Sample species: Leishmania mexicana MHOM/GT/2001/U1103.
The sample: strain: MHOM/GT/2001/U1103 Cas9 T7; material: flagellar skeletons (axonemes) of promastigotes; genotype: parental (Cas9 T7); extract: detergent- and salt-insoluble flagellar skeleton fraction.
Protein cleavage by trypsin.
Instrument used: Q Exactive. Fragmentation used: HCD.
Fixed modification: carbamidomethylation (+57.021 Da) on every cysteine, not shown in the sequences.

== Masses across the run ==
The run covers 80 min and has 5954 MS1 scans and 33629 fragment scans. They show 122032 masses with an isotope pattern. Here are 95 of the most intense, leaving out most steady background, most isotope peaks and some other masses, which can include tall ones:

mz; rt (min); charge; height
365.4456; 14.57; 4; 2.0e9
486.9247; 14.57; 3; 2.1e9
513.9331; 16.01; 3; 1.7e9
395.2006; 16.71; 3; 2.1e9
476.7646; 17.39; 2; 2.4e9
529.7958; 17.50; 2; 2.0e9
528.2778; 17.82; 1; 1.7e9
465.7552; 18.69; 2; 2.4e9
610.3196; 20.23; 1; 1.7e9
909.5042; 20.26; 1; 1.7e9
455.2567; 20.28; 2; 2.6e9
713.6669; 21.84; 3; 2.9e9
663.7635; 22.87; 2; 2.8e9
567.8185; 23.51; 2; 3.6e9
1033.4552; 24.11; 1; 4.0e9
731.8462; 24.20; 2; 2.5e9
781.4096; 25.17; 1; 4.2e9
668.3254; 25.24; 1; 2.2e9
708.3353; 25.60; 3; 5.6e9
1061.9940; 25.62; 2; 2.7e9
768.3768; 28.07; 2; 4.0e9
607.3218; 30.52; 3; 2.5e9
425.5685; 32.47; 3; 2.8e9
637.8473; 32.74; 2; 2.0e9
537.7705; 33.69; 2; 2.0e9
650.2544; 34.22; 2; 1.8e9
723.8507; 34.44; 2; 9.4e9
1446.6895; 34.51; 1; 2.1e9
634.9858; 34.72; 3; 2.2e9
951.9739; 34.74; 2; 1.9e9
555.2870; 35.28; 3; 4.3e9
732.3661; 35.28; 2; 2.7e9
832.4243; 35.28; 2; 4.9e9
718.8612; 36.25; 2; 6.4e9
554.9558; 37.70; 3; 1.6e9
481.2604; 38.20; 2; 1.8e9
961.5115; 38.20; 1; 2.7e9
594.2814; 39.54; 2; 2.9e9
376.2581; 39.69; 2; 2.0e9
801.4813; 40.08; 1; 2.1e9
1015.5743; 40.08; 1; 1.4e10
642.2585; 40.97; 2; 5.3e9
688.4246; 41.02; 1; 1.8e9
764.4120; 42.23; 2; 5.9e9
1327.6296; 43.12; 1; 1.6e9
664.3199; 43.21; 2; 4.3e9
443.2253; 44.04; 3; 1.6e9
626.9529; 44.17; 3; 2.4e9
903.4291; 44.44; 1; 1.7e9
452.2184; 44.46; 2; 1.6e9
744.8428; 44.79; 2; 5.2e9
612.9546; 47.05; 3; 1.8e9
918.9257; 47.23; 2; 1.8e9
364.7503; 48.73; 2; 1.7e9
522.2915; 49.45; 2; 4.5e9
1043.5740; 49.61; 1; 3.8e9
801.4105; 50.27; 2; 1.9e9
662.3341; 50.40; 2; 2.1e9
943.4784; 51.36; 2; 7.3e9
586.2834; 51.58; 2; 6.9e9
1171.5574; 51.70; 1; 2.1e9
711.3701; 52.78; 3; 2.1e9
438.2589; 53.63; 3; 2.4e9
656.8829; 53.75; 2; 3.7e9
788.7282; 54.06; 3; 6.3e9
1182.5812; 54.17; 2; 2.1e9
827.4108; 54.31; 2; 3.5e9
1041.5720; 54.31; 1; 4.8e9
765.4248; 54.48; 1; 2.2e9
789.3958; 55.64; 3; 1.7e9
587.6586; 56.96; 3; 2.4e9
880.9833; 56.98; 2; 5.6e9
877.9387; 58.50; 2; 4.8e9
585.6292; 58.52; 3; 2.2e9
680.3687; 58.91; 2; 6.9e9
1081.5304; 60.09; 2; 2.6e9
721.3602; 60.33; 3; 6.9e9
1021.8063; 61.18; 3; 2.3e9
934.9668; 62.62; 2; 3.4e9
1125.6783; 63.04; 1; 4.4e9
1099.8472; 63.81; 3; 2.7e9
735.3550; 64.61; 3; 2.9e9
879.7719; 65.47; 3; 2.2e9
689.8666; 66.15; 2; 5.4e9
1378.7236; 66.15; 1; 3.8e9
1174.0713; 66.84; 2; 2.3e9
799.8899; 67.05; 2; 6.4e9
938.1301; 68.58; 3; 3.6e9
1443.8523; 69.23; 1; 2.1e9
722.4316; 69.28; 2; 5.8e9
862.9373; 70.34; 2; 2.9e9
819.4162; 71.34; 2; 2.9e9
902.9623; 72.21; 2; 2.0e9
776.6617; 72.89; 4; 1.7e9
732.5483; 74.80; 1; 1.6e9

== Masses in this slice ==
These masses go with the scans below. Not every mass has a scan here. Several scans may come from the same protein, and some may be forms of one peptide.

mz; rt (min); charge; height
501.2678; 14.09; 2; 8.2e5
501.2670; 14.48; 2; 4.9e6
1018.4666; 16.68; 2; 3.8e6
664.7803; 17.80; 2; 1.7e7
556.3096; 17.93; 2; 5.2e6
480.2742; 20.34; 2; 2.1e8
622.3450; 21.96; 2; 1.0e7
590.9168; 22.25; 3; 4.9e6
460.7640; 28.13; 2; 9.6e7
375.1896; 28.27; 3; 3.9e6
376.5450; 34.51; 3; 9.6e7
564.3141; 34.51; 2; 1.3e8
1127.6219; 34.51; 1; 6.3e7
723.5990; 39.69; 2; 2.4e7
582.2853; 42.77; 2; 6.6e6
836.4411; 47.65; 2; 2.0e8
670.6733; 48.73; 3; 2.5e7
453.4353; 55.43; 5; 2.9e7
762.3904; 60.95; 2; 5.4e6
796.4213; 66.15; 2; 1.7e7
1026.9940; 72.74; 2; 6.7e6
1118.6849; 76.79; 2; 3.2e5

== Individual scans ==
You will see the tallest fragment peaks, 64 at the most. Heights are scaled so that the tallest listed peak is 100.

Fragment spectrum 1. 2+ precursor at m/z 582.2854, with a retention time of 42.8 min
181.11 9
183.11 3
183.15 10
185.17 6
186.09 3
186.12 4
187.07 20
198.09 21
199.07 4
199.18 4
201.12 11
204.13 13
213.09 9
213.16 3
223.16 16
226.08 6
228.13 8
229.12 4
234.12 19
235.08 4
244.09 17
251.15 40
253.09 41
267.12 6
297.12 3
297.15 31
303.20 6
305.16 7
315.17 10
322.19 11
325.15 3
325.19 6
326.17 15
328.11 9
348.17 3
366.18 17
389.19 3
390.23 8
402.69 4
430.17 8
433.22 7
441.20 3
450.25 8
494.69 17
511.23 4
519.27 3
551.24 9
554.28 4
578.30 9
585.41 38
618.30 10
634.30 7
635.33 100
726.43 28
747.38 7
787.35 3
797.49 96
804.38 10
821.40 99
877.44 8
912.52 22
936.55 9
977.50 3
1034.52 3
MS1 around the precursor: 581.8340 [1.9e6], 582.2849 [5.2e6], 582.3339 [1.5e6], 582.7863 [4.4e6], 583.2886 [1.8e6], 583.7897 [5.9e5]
Matches:
* EGGVWGQQFR - 99%
Source protein: Transmembrane protein (LMXM_27_2090, E9AZB5)
Interpreted peaks: 187.07 [b2]; 226.08 [b3-18]; 244.09 [b3]; 305.16 [y2-17]; 322.19 [y2]; 325.15 [b4-18]; 402.69 [y6-17(2+)]; 433.22 [y3-17]; 450.25 [y3]; 511.23 [b5-18]; 578.30 [y4]; 618.30 [y5-17]; 635.33 [y5]; 804.38 [y6-17]; 821.40 [y6]; 977.50 [y8]; 1034.52 [y9]

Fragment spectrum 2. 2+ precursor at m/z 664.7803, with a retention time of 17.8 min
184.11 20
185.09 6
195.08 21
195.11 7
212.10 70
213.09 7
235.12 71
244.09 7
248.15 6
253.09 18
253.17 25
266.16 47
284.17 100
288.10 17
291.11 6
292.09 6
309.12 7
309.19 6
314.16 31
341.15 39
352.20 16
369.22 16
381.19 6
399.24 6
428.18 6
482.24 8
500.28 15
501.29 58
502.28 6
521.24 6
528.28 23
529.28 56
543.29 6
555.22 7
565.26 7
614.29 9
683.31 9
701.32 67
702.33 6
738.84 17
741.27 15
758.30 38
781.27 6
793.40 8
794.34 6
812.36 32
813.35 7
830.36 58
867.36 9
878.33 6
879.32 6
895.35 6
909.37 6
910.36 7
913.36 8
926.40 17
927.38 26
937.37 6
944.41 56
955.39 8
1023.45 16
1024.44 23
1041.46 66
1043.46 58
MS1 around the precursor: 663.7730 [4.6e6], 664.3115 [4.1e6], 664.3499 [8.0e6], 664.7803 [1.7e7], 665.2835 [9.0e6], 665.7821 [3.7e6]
Matches:
* [Acetyl]-MNPNESNTDHK - 99%
Source protein: Transmembrane protein (LMXM_27_2090, E9AZB5)
Interpreted peaks: 266.16 [y2-18]; 284.17 [y2]; 288.10 [b2]; 341.15 [int. PNE]; 381.19 [y3-18]; 428.18 [int. PNES]; 482.24 [y4-18]; 521.24 [y9(2+)]; 614.29 [y5]; 683.31 [y6-18]; 701.32 [y6]; 812.36 [y7-18]; 813.35 [y7-17]; 830.36 [y7]; 926.40 [y8-18]; 927.38 [y8-17]; 944.41 [y8]; 1023.45 [y9-18]; 1024.44 [y9-17]; 1041.46 [y9]

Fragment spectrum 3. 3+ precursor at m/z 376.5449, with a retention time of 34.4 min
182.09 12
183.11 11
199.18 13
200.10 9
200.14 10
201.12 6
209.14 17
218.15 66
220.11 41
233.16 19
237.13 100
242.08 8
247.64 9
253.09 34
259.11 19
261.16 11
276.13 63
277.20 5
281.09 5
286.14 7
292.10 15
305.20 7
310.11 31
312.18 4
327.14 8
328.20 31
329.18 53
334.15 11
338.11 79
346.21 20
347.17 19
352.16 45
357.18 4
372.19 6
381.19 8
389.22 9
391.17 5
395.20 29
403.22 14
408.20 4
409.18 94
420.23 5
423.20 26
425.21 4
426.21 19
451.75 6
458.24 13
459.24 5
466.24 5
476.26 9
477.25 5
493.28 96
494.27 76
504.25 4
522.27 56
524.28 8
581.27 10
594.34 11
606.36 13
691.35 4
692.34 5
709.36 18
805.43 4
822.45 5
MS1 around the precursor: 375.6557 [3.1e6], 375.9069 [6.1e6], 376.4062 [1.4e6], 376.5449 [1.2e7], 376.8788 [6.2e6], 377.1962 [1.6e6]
Matches:
* VHDGIIFQAK - 99%
Source protein: Large ribosomal subunit protein uL5 (LMXM_04_0470, E9AK29)
Interpreted peaks: 200.10 [int. QA]; 200.14 [y2-18]; 201.12 [y2-17]; 209.14 [a2]; 218.15 [y2]; 233.16 [int. IF-28]; 237.13 [b2]; 253.09 [int. HD]; 261.16 [int. IF]; 276.13 [int. FQ]; 286.14 [int. DGI]; 310.11 [int. HDG]; 328.20 [y3-18]; 329.18 [y3-17]; 334.15 [b3-18]; 346.21 [y3]; 347.17 [int. FQA]; 352.16 [b3]; 381.19 [a4]; 389.22 [int. IFQ]; 391.17 [b4-18]; 409.18 [b4]; 423.20 [int. HDGI]; 493.28 [y4]; 494.27 [a5]; 504.25 [b5-18]; 522.27 [b5]; 606.36 [y5]

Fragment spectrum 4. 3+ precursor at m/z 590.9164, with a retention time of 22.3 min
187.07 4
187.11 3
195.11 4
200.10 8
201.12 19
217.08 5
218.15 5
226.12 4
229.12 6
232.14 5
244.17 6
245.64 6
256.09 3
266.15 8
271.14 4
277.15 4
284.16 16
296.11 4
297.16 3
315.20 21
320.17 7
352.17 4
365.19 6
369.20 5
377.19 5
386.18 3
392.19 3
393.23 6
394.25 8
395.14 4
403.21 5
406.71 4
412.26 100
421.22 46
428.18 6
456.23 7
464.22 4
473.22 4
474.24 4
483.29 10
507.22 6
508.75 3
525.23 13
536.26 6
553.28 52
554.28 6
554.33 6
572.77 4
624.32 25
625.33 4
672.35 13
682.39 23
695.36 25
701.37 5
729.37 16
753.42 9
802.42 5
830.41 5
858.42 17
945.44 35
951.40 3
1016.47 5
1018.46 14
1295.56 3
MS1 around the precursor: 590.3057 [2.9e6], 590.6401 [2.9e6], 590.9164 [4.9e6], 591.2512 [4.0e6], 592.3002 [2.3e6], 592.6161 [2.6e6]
Matches:
* VECSGGYCYAAPSHGR - 99%
Source protein: Uncharacterized protein (LMXM_31_2310, E9B311)
Interpreted peaks: 201.12 [a2]; 229.12 [b2]; 232.14 [y2]; 277.15 [y5(2+)]; 352.17 [y3-17]; 369.20 [y3]; 395.14 [int. CYA]; 456.23 [y4]; 536.26 [y5-17]; 553.28 [y5]; 624.32 [y6]; 695.36 [y7]; 858.42 [y8]; 1018.46 [y9]; 1295.56 [y12]

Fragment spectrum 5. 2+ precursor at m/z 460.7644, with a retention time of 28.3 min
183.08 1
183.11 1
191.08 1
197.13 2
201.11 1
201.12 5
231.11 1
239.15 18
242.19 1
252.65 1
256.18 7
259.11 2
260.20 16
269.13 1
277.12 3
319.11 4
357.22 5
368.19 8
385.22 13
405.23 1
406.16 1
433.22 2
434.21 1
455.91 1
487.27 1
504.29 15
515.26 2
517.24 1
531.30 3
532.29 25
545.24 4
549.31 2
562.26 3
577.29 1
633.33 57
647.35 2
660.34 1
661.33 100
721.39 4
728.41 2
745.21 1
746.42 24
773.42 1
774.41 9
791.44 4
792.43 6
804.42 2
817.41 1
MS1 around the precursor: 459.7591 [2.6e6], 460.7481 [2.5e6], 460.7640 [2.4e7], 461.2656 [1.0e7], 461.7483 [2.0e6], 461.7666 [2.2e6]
Matches:
* VREFELK - 95%
Source protein: Large ribosomal subunit protein uL5 (LMXM_04_0470, E9AK29)
Interpreted peaks: 239.15 [b2-17]; 242.19 [y2-18]; 256.18 [b2]; 259.11 [int. EF-18]; 260.20 [y2]; 277.12 [int. EF]; 357.22 [a3]; 368.19 [b3-17]; 385.22 [b3]; 406.16 [int. EFE]; 433.22 [int. REF]; 504.29 [a4]; 515.26 [b4-17]; 532.29 [b4]; 562.26 [int. REFE]; 633.33 [a5]; 661.33 [b5]; 746.42 [a6]; 774.41 [b6]; 804.42 [y6-17]

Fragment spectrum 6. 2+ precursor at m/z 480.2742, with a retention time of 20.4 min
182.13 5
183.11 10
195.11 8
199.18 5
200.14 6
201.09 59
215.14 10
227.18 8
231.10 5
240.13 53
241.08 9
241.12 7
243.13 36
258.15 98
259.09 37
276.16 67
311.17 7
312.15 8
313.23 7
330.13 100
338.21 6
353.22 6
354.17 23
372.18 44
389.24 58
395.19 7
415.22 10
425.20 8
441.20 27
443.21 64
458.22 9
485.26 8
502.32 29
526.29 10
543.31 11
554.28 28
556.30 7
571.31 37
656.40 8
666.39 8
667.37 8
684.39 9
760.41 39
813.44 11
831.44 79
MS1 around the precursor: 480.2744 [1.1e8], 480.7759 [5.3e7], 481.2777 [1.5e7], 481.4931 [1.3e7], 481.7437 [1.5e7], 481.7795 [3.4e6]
Matches:
* KAEELLEK - 99%
Source protein: Large ribosomal subunit protein uL5 (LMXM_04_0470, E9AK29)
Interpreted peaks: 182.13 [b2-18]; 183.11 [b2-17]; 199.18 [int. LL-28]; 200.14 [b2]; 201.09 [int. AE]; 215.14 [int. EL-28]; 227.18 [int. LL]; 231.10 [int. EE-28]; 241.08 [int. EE-18]; 243.13 [int. EL]; 258.15 [y2-18]; 259.09 [int. EE]; 276.16 [y2]; 311.17 [b3-18]; 312.15 [b3-17]; 330.13 [int. AEE]; 354.17 [int. EEL-18]; 372.18 [int. EEL]; 389.24 [y3]; 441.20 [b4-17]; 443.21 [int. AEEL]; 458.22 [b4]; 485.26 [int. EELL]; 502.32 [y4]; 543.31 [a5]; 554.28 [b5-17]; 571.31 [b5]; 666.39 [b6-18]; 667.37 [b6-17]; 684.39 [b6]; 760.41 [y6]; 813.44 [b7]; 831.44 [y7]

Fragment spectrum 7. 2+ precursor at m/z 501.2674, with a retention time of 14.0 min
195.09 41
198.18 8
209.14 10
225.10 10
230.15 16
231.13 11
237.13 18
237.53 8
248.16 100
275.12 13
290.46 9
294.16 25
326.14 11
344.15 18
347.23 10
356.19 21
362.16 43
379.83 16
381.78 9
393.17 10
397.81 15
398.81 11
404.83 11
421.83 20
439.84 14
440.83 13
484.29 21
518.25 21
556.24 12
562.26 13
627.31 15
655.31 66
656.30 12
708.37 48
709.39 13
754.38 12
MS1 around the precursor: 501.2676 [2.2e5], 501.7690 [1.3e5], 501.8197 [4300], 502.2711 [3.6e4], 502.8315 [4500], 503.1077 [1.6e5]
Matches:
* VGHSHHVTK - 99%
Source protein: Large ribosomal subunit protein uL5 (LMXM_04_0470, E9AK29)
Interpreted peaks: 195.09 [int. GH]; 209.14 [int. HV-28]; 230.15 [y2-18]; 231.13 [y2-17]; 237.13 [int. HV]; 248.16 [y2]; 275.12 [int. HH]; 294.16 [b3]; 344.15 [int. HSH-18]; 347.23 [y3]; 362.16 [int. HSH]; 484.29 [y4]; 518.25 [b5]; 627.31 [a6]; 655.31 [b6]; 708.37 [y6]; 754.38 [b7]

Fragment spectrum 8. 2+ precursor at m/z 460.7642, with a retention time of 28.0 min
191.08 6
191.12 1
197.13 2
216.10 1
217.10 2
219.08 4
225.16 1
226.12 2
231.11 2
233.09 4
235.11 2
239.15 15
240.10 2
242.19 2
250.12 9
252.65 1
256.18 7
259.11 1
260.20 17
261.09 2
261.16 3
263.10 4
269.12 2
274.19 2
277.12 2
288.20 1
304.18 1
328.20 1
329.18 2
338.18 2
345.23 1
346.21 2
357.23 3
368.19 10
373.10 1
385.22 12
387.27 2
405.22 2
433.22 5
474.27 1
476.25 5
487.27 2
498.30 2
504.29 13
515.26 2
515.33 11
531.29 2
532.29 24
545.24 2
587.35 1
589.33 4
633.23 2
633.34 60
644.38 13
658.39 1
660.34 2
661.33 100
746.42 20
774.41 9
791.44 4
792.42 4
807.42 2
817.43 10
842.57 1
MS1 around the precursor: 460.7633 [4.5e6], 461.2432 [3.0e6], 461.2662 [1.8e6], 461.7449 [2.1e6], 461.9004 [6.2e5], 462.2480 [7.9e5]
The same precursor as scan 5 and at about the same time. Shared peaks include scan 5's b2, b3, b4, b5, b6 and y2.
Matches:
* VREFELK - 90%
Source protein: Large ribosomal subunit protein uL5 (LMXM_04_0470, E9AK29)
Interpreted peaks: 239.15 [b2-17]; 242.19 [y2-18]; 256.18 [b2]; 259.11 [int. EF-18]; 260.20 [y2]; 277.12 [int. EF]; 357.23 [a3]; 368.19 [b3-17]; 385.22 [b3]; 433.22 [int. REF]; 504.29 [a4]; 515.26 [b4-17]; 532.29 [b4]; 633.34 [a5]; 661.33 [b5]; 746.42 [a6]; 774.41 [b6]

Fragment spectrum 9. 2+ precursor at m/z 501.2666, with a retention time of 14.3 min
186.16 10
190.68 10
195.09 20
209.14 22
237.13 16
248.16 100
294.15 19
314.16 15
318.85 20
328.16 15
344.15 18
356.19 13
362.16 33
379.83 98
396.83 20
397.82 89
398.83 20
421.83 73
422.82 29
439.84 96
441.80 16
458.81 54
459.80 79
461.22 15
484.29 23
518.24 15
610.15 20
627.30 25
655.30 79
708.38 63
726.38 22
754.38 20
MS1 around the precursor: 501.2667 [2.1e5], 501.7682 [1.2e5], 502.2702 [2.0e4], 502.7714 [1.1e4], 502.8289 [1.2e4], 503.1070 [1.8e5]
Same precursor as scan 7 and at about the same time. Shared peaks include scan 7's b3, b5, b6, b7, y2, y4 and y6.
Matches:
* VGHSHHVTK - 98%
Source protein: Large ribosomal subunit protein uL5 (LMXM_04_0470, E9AK29)
Interpreted peaks: 248.16 [y2]; 294.15 [b3]; 328.16 [b6(2+)]; 344.15 [int. HSH-18]; 362.16 [int. HSH]; 461.22 [int. SHHV]; 484.29 [y4]; 518.24 [b5]; 655.30 [b6]; 708.38 [y6]; 726.38 [a7]; 754.38 [b7]

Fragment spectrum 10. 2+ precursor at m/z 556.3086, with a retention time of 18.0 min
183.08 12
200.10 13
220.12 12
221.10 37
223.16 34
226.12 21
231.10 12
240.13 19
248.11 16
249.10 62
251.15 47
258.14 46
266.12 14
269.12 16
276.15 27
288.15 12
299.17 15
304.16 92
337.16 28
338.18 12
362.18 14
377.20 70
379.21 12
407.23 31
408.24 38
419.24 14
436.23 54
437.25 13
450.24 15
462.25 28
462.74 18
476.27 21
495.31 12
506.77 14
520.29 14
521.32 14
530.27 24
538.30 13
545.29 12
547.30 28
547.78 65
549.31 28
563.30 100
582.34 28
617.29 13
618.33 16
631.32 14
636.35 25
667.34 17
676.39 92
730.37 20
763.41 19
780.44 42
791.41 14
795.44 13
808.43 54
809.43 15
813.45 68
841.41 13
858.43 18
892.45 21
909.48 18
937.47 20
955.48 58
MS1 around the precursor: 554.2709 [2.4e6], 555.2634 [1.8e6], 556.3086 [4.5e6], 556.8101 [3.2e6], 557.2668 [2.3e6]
Matches:
* VAQHISVTEK - 99%
Source protein: Uncharacterized protein (LMXM_23_0640, E9AW79)
Interpreted peaks: 258.14 [y2-18]; 276.15 [y2]; 288.15 [int. SVT]; 299.17 [b3]; 337.16 [int. AQH]; 338.18 [int. HIS]; 377.20 [y3]; 379.21 [int. QHI]; 407.23 [y7(2+)]; 408.24 [a4]; 436.23 [b4]; 450.24 [int. AQHI]; 462.25 [y8-18(2+)]; 462.74 [y8-17(2+)]; 476.27 [y4]; 506.77 [y9(2+)]; 521.32 [a5]; 545.29 [y5-18]; 549.31 [b5]; 563.30 [y5]; 618.33 [b6-18]; 636.35 [b6]; 676.39 [y6]; 795.44 [y7-18]; 813.45 [y7]

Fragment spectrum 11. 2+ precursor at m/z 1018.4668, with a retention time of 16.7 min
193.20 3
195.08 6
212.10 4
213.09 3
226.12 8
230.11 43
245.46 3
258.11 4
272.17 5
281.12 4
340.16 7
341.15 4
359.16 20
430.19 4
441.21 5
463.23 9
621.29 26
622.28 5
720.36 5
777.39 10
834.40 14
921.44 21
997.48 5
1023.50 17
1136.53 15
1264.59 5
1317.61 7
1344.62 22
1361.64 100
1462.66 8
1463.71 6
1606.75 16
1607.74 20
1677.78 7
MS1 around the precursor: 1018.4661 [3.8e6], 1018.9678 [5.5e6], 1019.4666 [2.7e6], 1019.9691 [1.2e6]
Matches:
* TQEAGSTPQNTSGGVGTSSNR - 99%
Source protein: Uncharacterized protein (LMXM_31_2310, E9B311)
Interpreted peaks: 212.10 [b2-18]; 213.09 [b2-17]; 226.12 [int. PQ]; 230.11 [b2]; 258.11 [int. QE]; 340.16 [int. PQN]; 341.15 [b3-18]; 359.16 [b3]; 430.19 [b4]; 441.21 [int. TPQN]; 463.23 [y4]; 621.29 [y6]; 720.36 [y7]; 777.39 [y8]; 834.40 [y9]; 921.44 [y10]; 1136.53 [y12]; 1264.59 [y13]; 1344.62 [y14-17]; 1361.64 [y14]; 1606.75 [y17]; 1677.78 [y18]

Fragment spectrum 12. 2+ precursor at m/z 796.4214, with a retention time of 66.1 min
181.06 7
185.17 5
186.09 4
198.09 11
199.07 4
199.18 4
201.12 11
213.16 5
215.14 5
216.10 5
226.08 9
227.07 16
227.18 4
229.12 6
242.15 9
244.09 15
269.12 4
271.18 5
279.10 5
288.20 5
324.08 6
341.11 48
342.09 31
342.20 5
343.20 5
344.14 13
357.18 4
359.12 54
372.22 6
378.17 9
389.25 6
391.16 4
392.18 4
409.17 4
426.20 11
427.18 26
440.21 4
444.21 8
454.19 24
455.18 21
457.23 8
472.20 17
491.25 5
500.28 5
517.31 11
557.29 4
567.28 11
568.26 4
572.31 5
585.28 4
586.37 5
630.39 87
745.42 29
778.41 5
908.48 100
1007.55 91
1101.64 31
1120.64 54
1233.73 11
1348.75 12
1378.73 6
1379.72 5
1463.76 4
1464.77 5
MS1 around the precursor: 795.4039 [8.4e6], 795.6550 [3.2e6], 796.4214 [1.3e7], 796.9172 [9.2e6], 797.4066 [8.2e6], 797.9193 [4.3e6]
Matches:
* QDDLLVYDIQTLR - 99%
Source protein: Uncharacterized protein (LMXM_23_0640, E9AW79)
Interpreted peaks: 185.17 [int. LV-28]; 199.18 [int. LL-28]; 201.12 [int. DL-28]; 213.16 [int. LV]; 215.14 [int. TL]; 216.10 [a2]; 226.08 [b2-18]; 227.07 [b2-17]; 227.18 [int. LL]; 229.12 [int. DL]; 242.15 [int. IQ]; 244.09 [b2]; 271.18 [y2-17]; 279.10 [int. YD]; 288.20 [y2]; 341.11 [b3-18]; 342.09 [b3-17]; 342.20 [int. DLL]; 344.14 [int. DDL]; 357.18 [int. DIQ]; 359.12 [b3]; 372.22 [y3-17]; 378.17 [int. VYD]; 389.25 [y3]; 392.18 [int. YDI]; 444.21 [a4]; 454.19 [b4-18]; 455.18 [b4-17]; 457.23 [int. DDLL]; 472.20 [b4]; 491.25 [int. LVYD]; 500.28 [y4-17]; 517.31 [y4]; 567.28 [b5-18]; 568.26 [b5-17]; 630.39 [y5]; 745.42 [y6]; 908.48 [y7]; 1007.55 [y8]; 1120.64 [y9]; 1233.73 [y10]; 1348.75 [y11]; 1463.76 [y12]; 1464.77 [y12 isotope]

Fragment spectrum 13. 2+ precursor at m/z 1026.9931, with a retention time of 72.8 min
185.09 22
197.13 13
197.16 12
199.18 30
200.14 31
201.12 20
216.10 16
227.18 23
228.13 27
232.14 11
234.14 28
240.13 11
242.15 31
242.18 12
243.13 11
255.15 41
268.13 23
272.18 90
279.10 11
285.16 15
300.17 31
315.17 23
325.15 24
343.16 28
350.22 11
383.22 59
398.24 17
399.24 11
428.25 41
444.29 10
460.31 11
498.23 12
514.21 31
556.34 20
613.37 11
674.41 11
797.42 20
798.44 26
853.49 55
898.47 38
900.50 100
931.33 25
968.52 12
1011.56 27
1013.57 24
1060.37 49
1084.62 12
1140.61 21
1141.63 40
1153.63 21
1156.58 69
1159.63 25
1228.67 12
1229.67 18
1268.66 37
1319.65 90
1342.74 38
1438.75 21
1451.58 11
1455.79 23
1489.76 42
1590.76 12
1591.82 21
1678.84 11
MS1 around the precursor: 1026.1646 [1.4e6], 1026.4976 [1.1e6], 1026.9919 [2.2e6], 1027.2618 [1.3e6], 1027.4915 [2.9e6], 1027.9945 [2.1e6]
Matches:
* YDPSTGIYGMDFYVVLGR - 90%
Source protein: Large ribosomal subunit protein uL5 (LMXM_04_0470, E9AK29)
Interpreted peaks: 232.14 [y2]; 279.10 [b2]; 444.29 [y4]; 853.49 [y7]; 968.52 [y8]; 1156.58 [y10]; 1319.65 [y11]; 1489.76 [y13]

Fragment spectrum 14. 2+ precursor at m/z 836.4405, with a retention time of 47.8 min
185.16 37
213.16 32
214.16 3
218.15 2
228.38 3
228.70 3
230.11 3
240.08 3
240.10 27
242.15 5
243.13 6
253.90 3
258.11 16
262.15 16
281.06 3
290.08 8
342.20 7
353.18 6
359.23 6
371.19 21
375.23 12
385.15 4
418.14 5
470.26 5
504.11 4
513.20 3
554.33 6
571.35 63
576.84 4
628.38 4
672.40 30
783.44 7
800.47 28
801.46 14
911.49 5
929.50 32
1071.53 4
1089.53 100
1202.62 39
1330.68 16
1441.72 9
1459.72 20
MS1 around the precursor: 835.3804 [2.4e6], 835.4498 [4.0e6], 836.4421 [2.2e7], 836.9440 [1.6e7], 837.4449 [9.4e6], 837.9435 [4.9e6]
Matches:
* VLEQLCEQTPVLSR - 99%
Source protein: Large ribosomal subunit protein uL5 (LMXM_04_0470, E9AK29)
Interpreted peaks: 185.16 [a2]; 213.16 [b2]; 230.11 [int. QT]; 240.10 [int. EQ-18]; 242.15 [int. QL]; 243.13 [int. LE]; 258.11 [int. EQ]; 262.15 [y2]; 290.08 [int. CE]; 342.20 [b3]; 353.18 [int. LEQ-18]; 371.19 [int. LEQ]; 375.23 [y3]; 470.26 [b4]; 554.33 [y5-17]; 571.35 [y5]; 672.40 [y6]; 783.44 [y7-17]; 800.47 [y7]; 911.49 [y8-18]; 929.50 [y8]; 1071.53 [y9-18]; 1089.53 [y9]; 1202.62 [y10]; 1330.68 [y11]; 1459.72 [y12]

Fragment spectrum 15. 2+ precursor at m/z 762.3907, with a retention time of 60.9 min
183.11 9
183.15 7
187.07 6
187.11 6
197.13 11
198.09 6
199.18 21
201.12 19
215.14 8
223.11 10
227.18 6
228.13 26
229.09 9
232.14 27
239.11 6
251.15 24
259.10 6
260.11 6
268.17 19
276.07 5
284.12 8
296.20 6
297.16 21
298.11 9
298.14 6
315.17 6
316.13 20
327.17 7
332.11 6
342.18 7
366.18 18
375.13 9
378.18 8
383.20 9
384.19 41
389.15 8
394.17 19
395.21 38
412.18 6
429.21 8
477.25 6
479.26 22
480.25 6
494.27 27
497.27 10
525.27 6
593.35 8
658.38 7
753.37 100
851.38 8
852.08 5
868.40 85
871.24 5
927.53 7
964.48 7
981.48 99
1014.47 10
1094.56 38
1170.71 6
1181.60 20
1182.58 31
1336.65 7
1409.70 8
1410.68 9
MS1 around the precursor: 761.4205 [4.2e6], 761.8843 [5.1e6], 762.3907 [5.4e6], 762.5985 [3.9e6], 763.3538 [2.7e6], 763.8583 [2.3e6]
Matches: unknown

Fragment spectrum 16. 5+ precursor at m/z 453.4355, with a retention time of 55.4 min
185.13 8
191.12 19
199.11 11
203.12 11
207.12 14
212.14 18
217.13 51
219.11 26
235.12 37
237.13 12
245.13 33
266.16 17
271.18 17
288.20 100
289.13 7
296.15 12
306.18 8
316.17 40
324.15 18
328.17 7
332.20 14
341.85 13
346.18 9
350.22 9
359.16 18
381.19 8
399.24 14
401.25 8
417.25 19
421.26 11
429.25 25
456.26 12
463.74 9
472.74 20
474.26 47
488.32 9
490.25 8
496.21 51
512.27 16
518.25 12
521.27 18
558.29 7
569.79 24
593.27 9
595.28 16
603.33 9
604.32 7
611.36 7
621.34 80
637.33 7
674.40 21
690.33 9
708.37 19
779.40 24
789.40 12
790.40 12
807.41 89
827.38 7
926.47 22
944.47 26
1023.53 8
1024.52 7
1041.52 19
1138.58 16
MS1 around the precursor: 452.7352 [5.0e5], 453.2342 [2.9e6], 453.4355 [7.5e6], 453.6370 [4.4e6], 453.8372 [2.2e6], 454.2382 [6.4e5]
Matches: unassigned

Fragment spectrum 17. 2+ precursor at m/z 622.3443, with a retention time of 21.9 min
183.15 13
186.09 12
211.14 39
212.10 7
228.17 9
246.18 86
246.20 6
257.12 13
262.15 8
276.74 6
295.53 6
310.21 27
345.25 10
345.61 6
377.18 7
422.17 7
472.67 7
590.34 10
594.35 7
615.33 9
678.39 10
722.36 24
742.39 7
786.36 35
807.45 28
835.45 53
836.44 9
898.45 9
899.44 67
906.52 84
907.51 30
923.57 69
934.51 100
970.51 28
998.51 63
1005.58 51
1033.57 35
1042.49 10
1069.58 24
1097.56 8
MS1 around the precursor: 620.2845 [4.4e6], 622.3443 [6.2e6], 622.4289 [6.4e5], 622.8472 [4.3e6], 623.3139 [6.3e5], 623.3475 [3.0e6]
Matches:
* AANPM[Oxidation]REIVVK - 65%
Source protein: Large ribosomal subunit protein uL5 (LMXM_04_0470, E9AK29), if the peptide is right
Interpreted peaks: 228.17 [y2-18]; 246.18 [y2]; 257.12 [b3]; 345.25 [y3]; 722.36 [b7-64]; 786.36 [b7]; 835.45 [b8-64]; 899.44 [b8]; 923.57 [y8-64]; 934.51 [b9-64]; 970.51 [a9]; 998.51 [b9]; 1033.57 [b10-64]; 1069.58 [a10]; 1097.56 [b10]

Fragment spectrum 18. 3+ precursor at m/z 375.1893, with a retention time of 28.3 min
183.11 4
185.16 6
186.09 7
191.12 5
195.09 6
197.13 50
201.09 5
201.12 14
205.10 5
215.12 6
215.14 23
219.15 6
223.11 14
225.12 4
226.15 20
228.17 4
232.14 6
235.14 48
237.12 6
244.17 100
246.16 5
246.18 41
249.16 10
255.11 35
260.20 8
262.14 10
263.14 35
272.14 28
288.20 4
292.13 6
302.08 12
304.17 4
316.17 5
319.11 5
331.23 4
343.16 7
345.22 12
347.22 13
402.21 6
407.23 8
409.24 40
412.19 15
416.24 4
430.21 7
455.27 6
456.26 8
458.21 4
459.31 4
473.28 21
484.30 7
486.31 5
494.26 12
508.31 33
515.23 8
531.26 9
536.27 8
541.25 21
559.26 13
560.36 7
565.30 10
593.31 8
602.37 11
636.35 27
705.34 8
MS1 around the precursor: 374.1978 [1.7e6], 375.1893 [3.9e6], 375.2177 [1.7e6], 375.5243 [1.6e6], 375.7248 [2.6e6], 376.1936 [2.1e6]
Matches:
* DRWTASYPK - 99%
Source protein: Transmembrane protein (LMXM_27_2090, E9AZB5)
Interpreted peaks: 226.15 [y2-18]; 244.17 [y2]; 255.11 [b2-17]; 272.14 [b2]; 407.23 [y3]; 458.21 [b3]; 494.26 [y4]; 541.25 [b4-18]; 559.26 [b4]; 565.30 [y5]

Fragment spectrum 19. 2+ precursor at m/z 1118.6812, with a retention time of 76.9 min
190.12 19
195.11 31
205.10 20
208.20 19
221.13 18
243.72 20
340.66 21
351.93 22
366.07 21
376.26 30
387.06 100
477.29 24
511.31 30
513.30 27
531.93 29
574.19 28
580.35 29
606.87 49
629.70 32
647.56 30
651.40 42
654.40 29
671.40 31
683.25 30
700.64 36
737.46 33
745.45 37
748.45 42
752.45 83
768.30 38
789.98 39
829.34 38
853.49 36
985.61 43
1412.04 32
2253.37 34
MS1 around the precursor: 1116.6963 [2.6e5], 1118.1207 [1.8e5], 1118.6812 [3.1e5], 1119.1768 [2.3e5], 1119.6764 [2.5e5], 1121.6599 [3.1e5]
Matches: none found

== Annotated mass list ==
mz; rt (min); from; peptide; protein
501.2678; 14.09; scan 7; VGHSHHVTK; Large ribosomal subunit protein uL5 (E9AK29)
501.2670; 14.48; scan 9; VGHSHHVTK; Large ribosomal subunit protein uL5 (E9AK29)
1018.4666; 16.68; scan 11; TQEAGSTPQNTSGGVGTSSNR; Uncharacterized protein (E9B311)
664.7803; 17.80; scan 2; [Acetyl]-MNPNESNTDHK; Transmembrane protein (E9AZB5)
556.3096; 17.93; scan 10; VAQHISVTEK; Uncharacterized protein (E9AW79)
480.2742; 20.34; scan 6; KAEELLEK; Large ribosomal subunit protein uL5 (E9AK29)
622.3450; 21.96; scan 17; AANPM[Oxidation]REIVVK (uncertain); Large ribosomal subunit protein uL5 (E9AK29), if the peptide is right
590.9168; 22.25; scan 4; VECSGGYCYAAPSHGR; Uncharacterized protein (E9B311)
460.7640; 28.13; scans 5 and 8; VREFELK; Large ribosomal subunit protein uL5 (E9AK29)
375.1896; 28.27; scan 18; DRWTASYPK; Transmembrane protein (E9AZB5)
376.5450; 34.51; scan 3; VHDGIIFQAK; Large ribosomal subunit protein uL5 (E9AK29)
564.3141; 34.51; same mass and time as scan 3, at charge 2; VHDGIIFQAK; Large ribosomal subunit protein uL5 (E9AK29)
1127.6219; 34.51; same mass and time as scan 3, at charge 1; VHDGIIFQAK; Large ribosomal subunit protein uL5 (E9AK29)
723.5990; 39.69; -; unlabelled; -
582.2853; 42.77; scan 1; EGGVWGQQFR; Transmembrane protein (E9AZB5)
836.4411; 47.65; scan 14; VLEQLCEQTPVLSR; Large ribosomal subunit protein uL5 (E9AK29)
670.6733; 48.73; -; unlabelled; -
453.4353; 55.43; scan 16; unlabelled; -
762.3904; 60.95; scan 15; unlabelled; -
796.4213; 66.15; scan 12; QDDLLVYDIQTLR; Uncharacterized protein (E9AW79)
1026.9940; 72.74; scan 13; YDPSTGIYGMDFYVVLGR; Large ribosomal subunit protein uL5 (E9AK29)
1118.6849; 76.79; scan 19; unlabelled; -

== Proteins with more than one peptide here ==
- Scans 1, 2 and 18: 3 peptides of Transmembrane protein (LMXM_27_2090, E9AZB5). These scans cover residues 1-11, 31-40 and 131-139 of its 148 residues.
- Scans 3, 5, 6, 7, 8, 9, 13 and 14: 6 peptides of Large ribosomal subunit protein uL5 (LMXM_04_0470, E9AK29). These scans cover residues 38-51, 77-84, 88-94, 118-135, 150-158 and 168-177 of its 188 residues. Scan 17 may belong here too.
- Scans 4 and 11: 2 peptides of Uncharacterized protein (LMXM_31_2310, E9B311). These scans cover residues 6-21 and 172-192 of its 1227 residues.
- Scans 10 and 12: 2 peptides of Uncharacterized protein (LMXM_23_0640, E9AW79). These scans cover residues 47-56 and 318-330 of its 608 residues.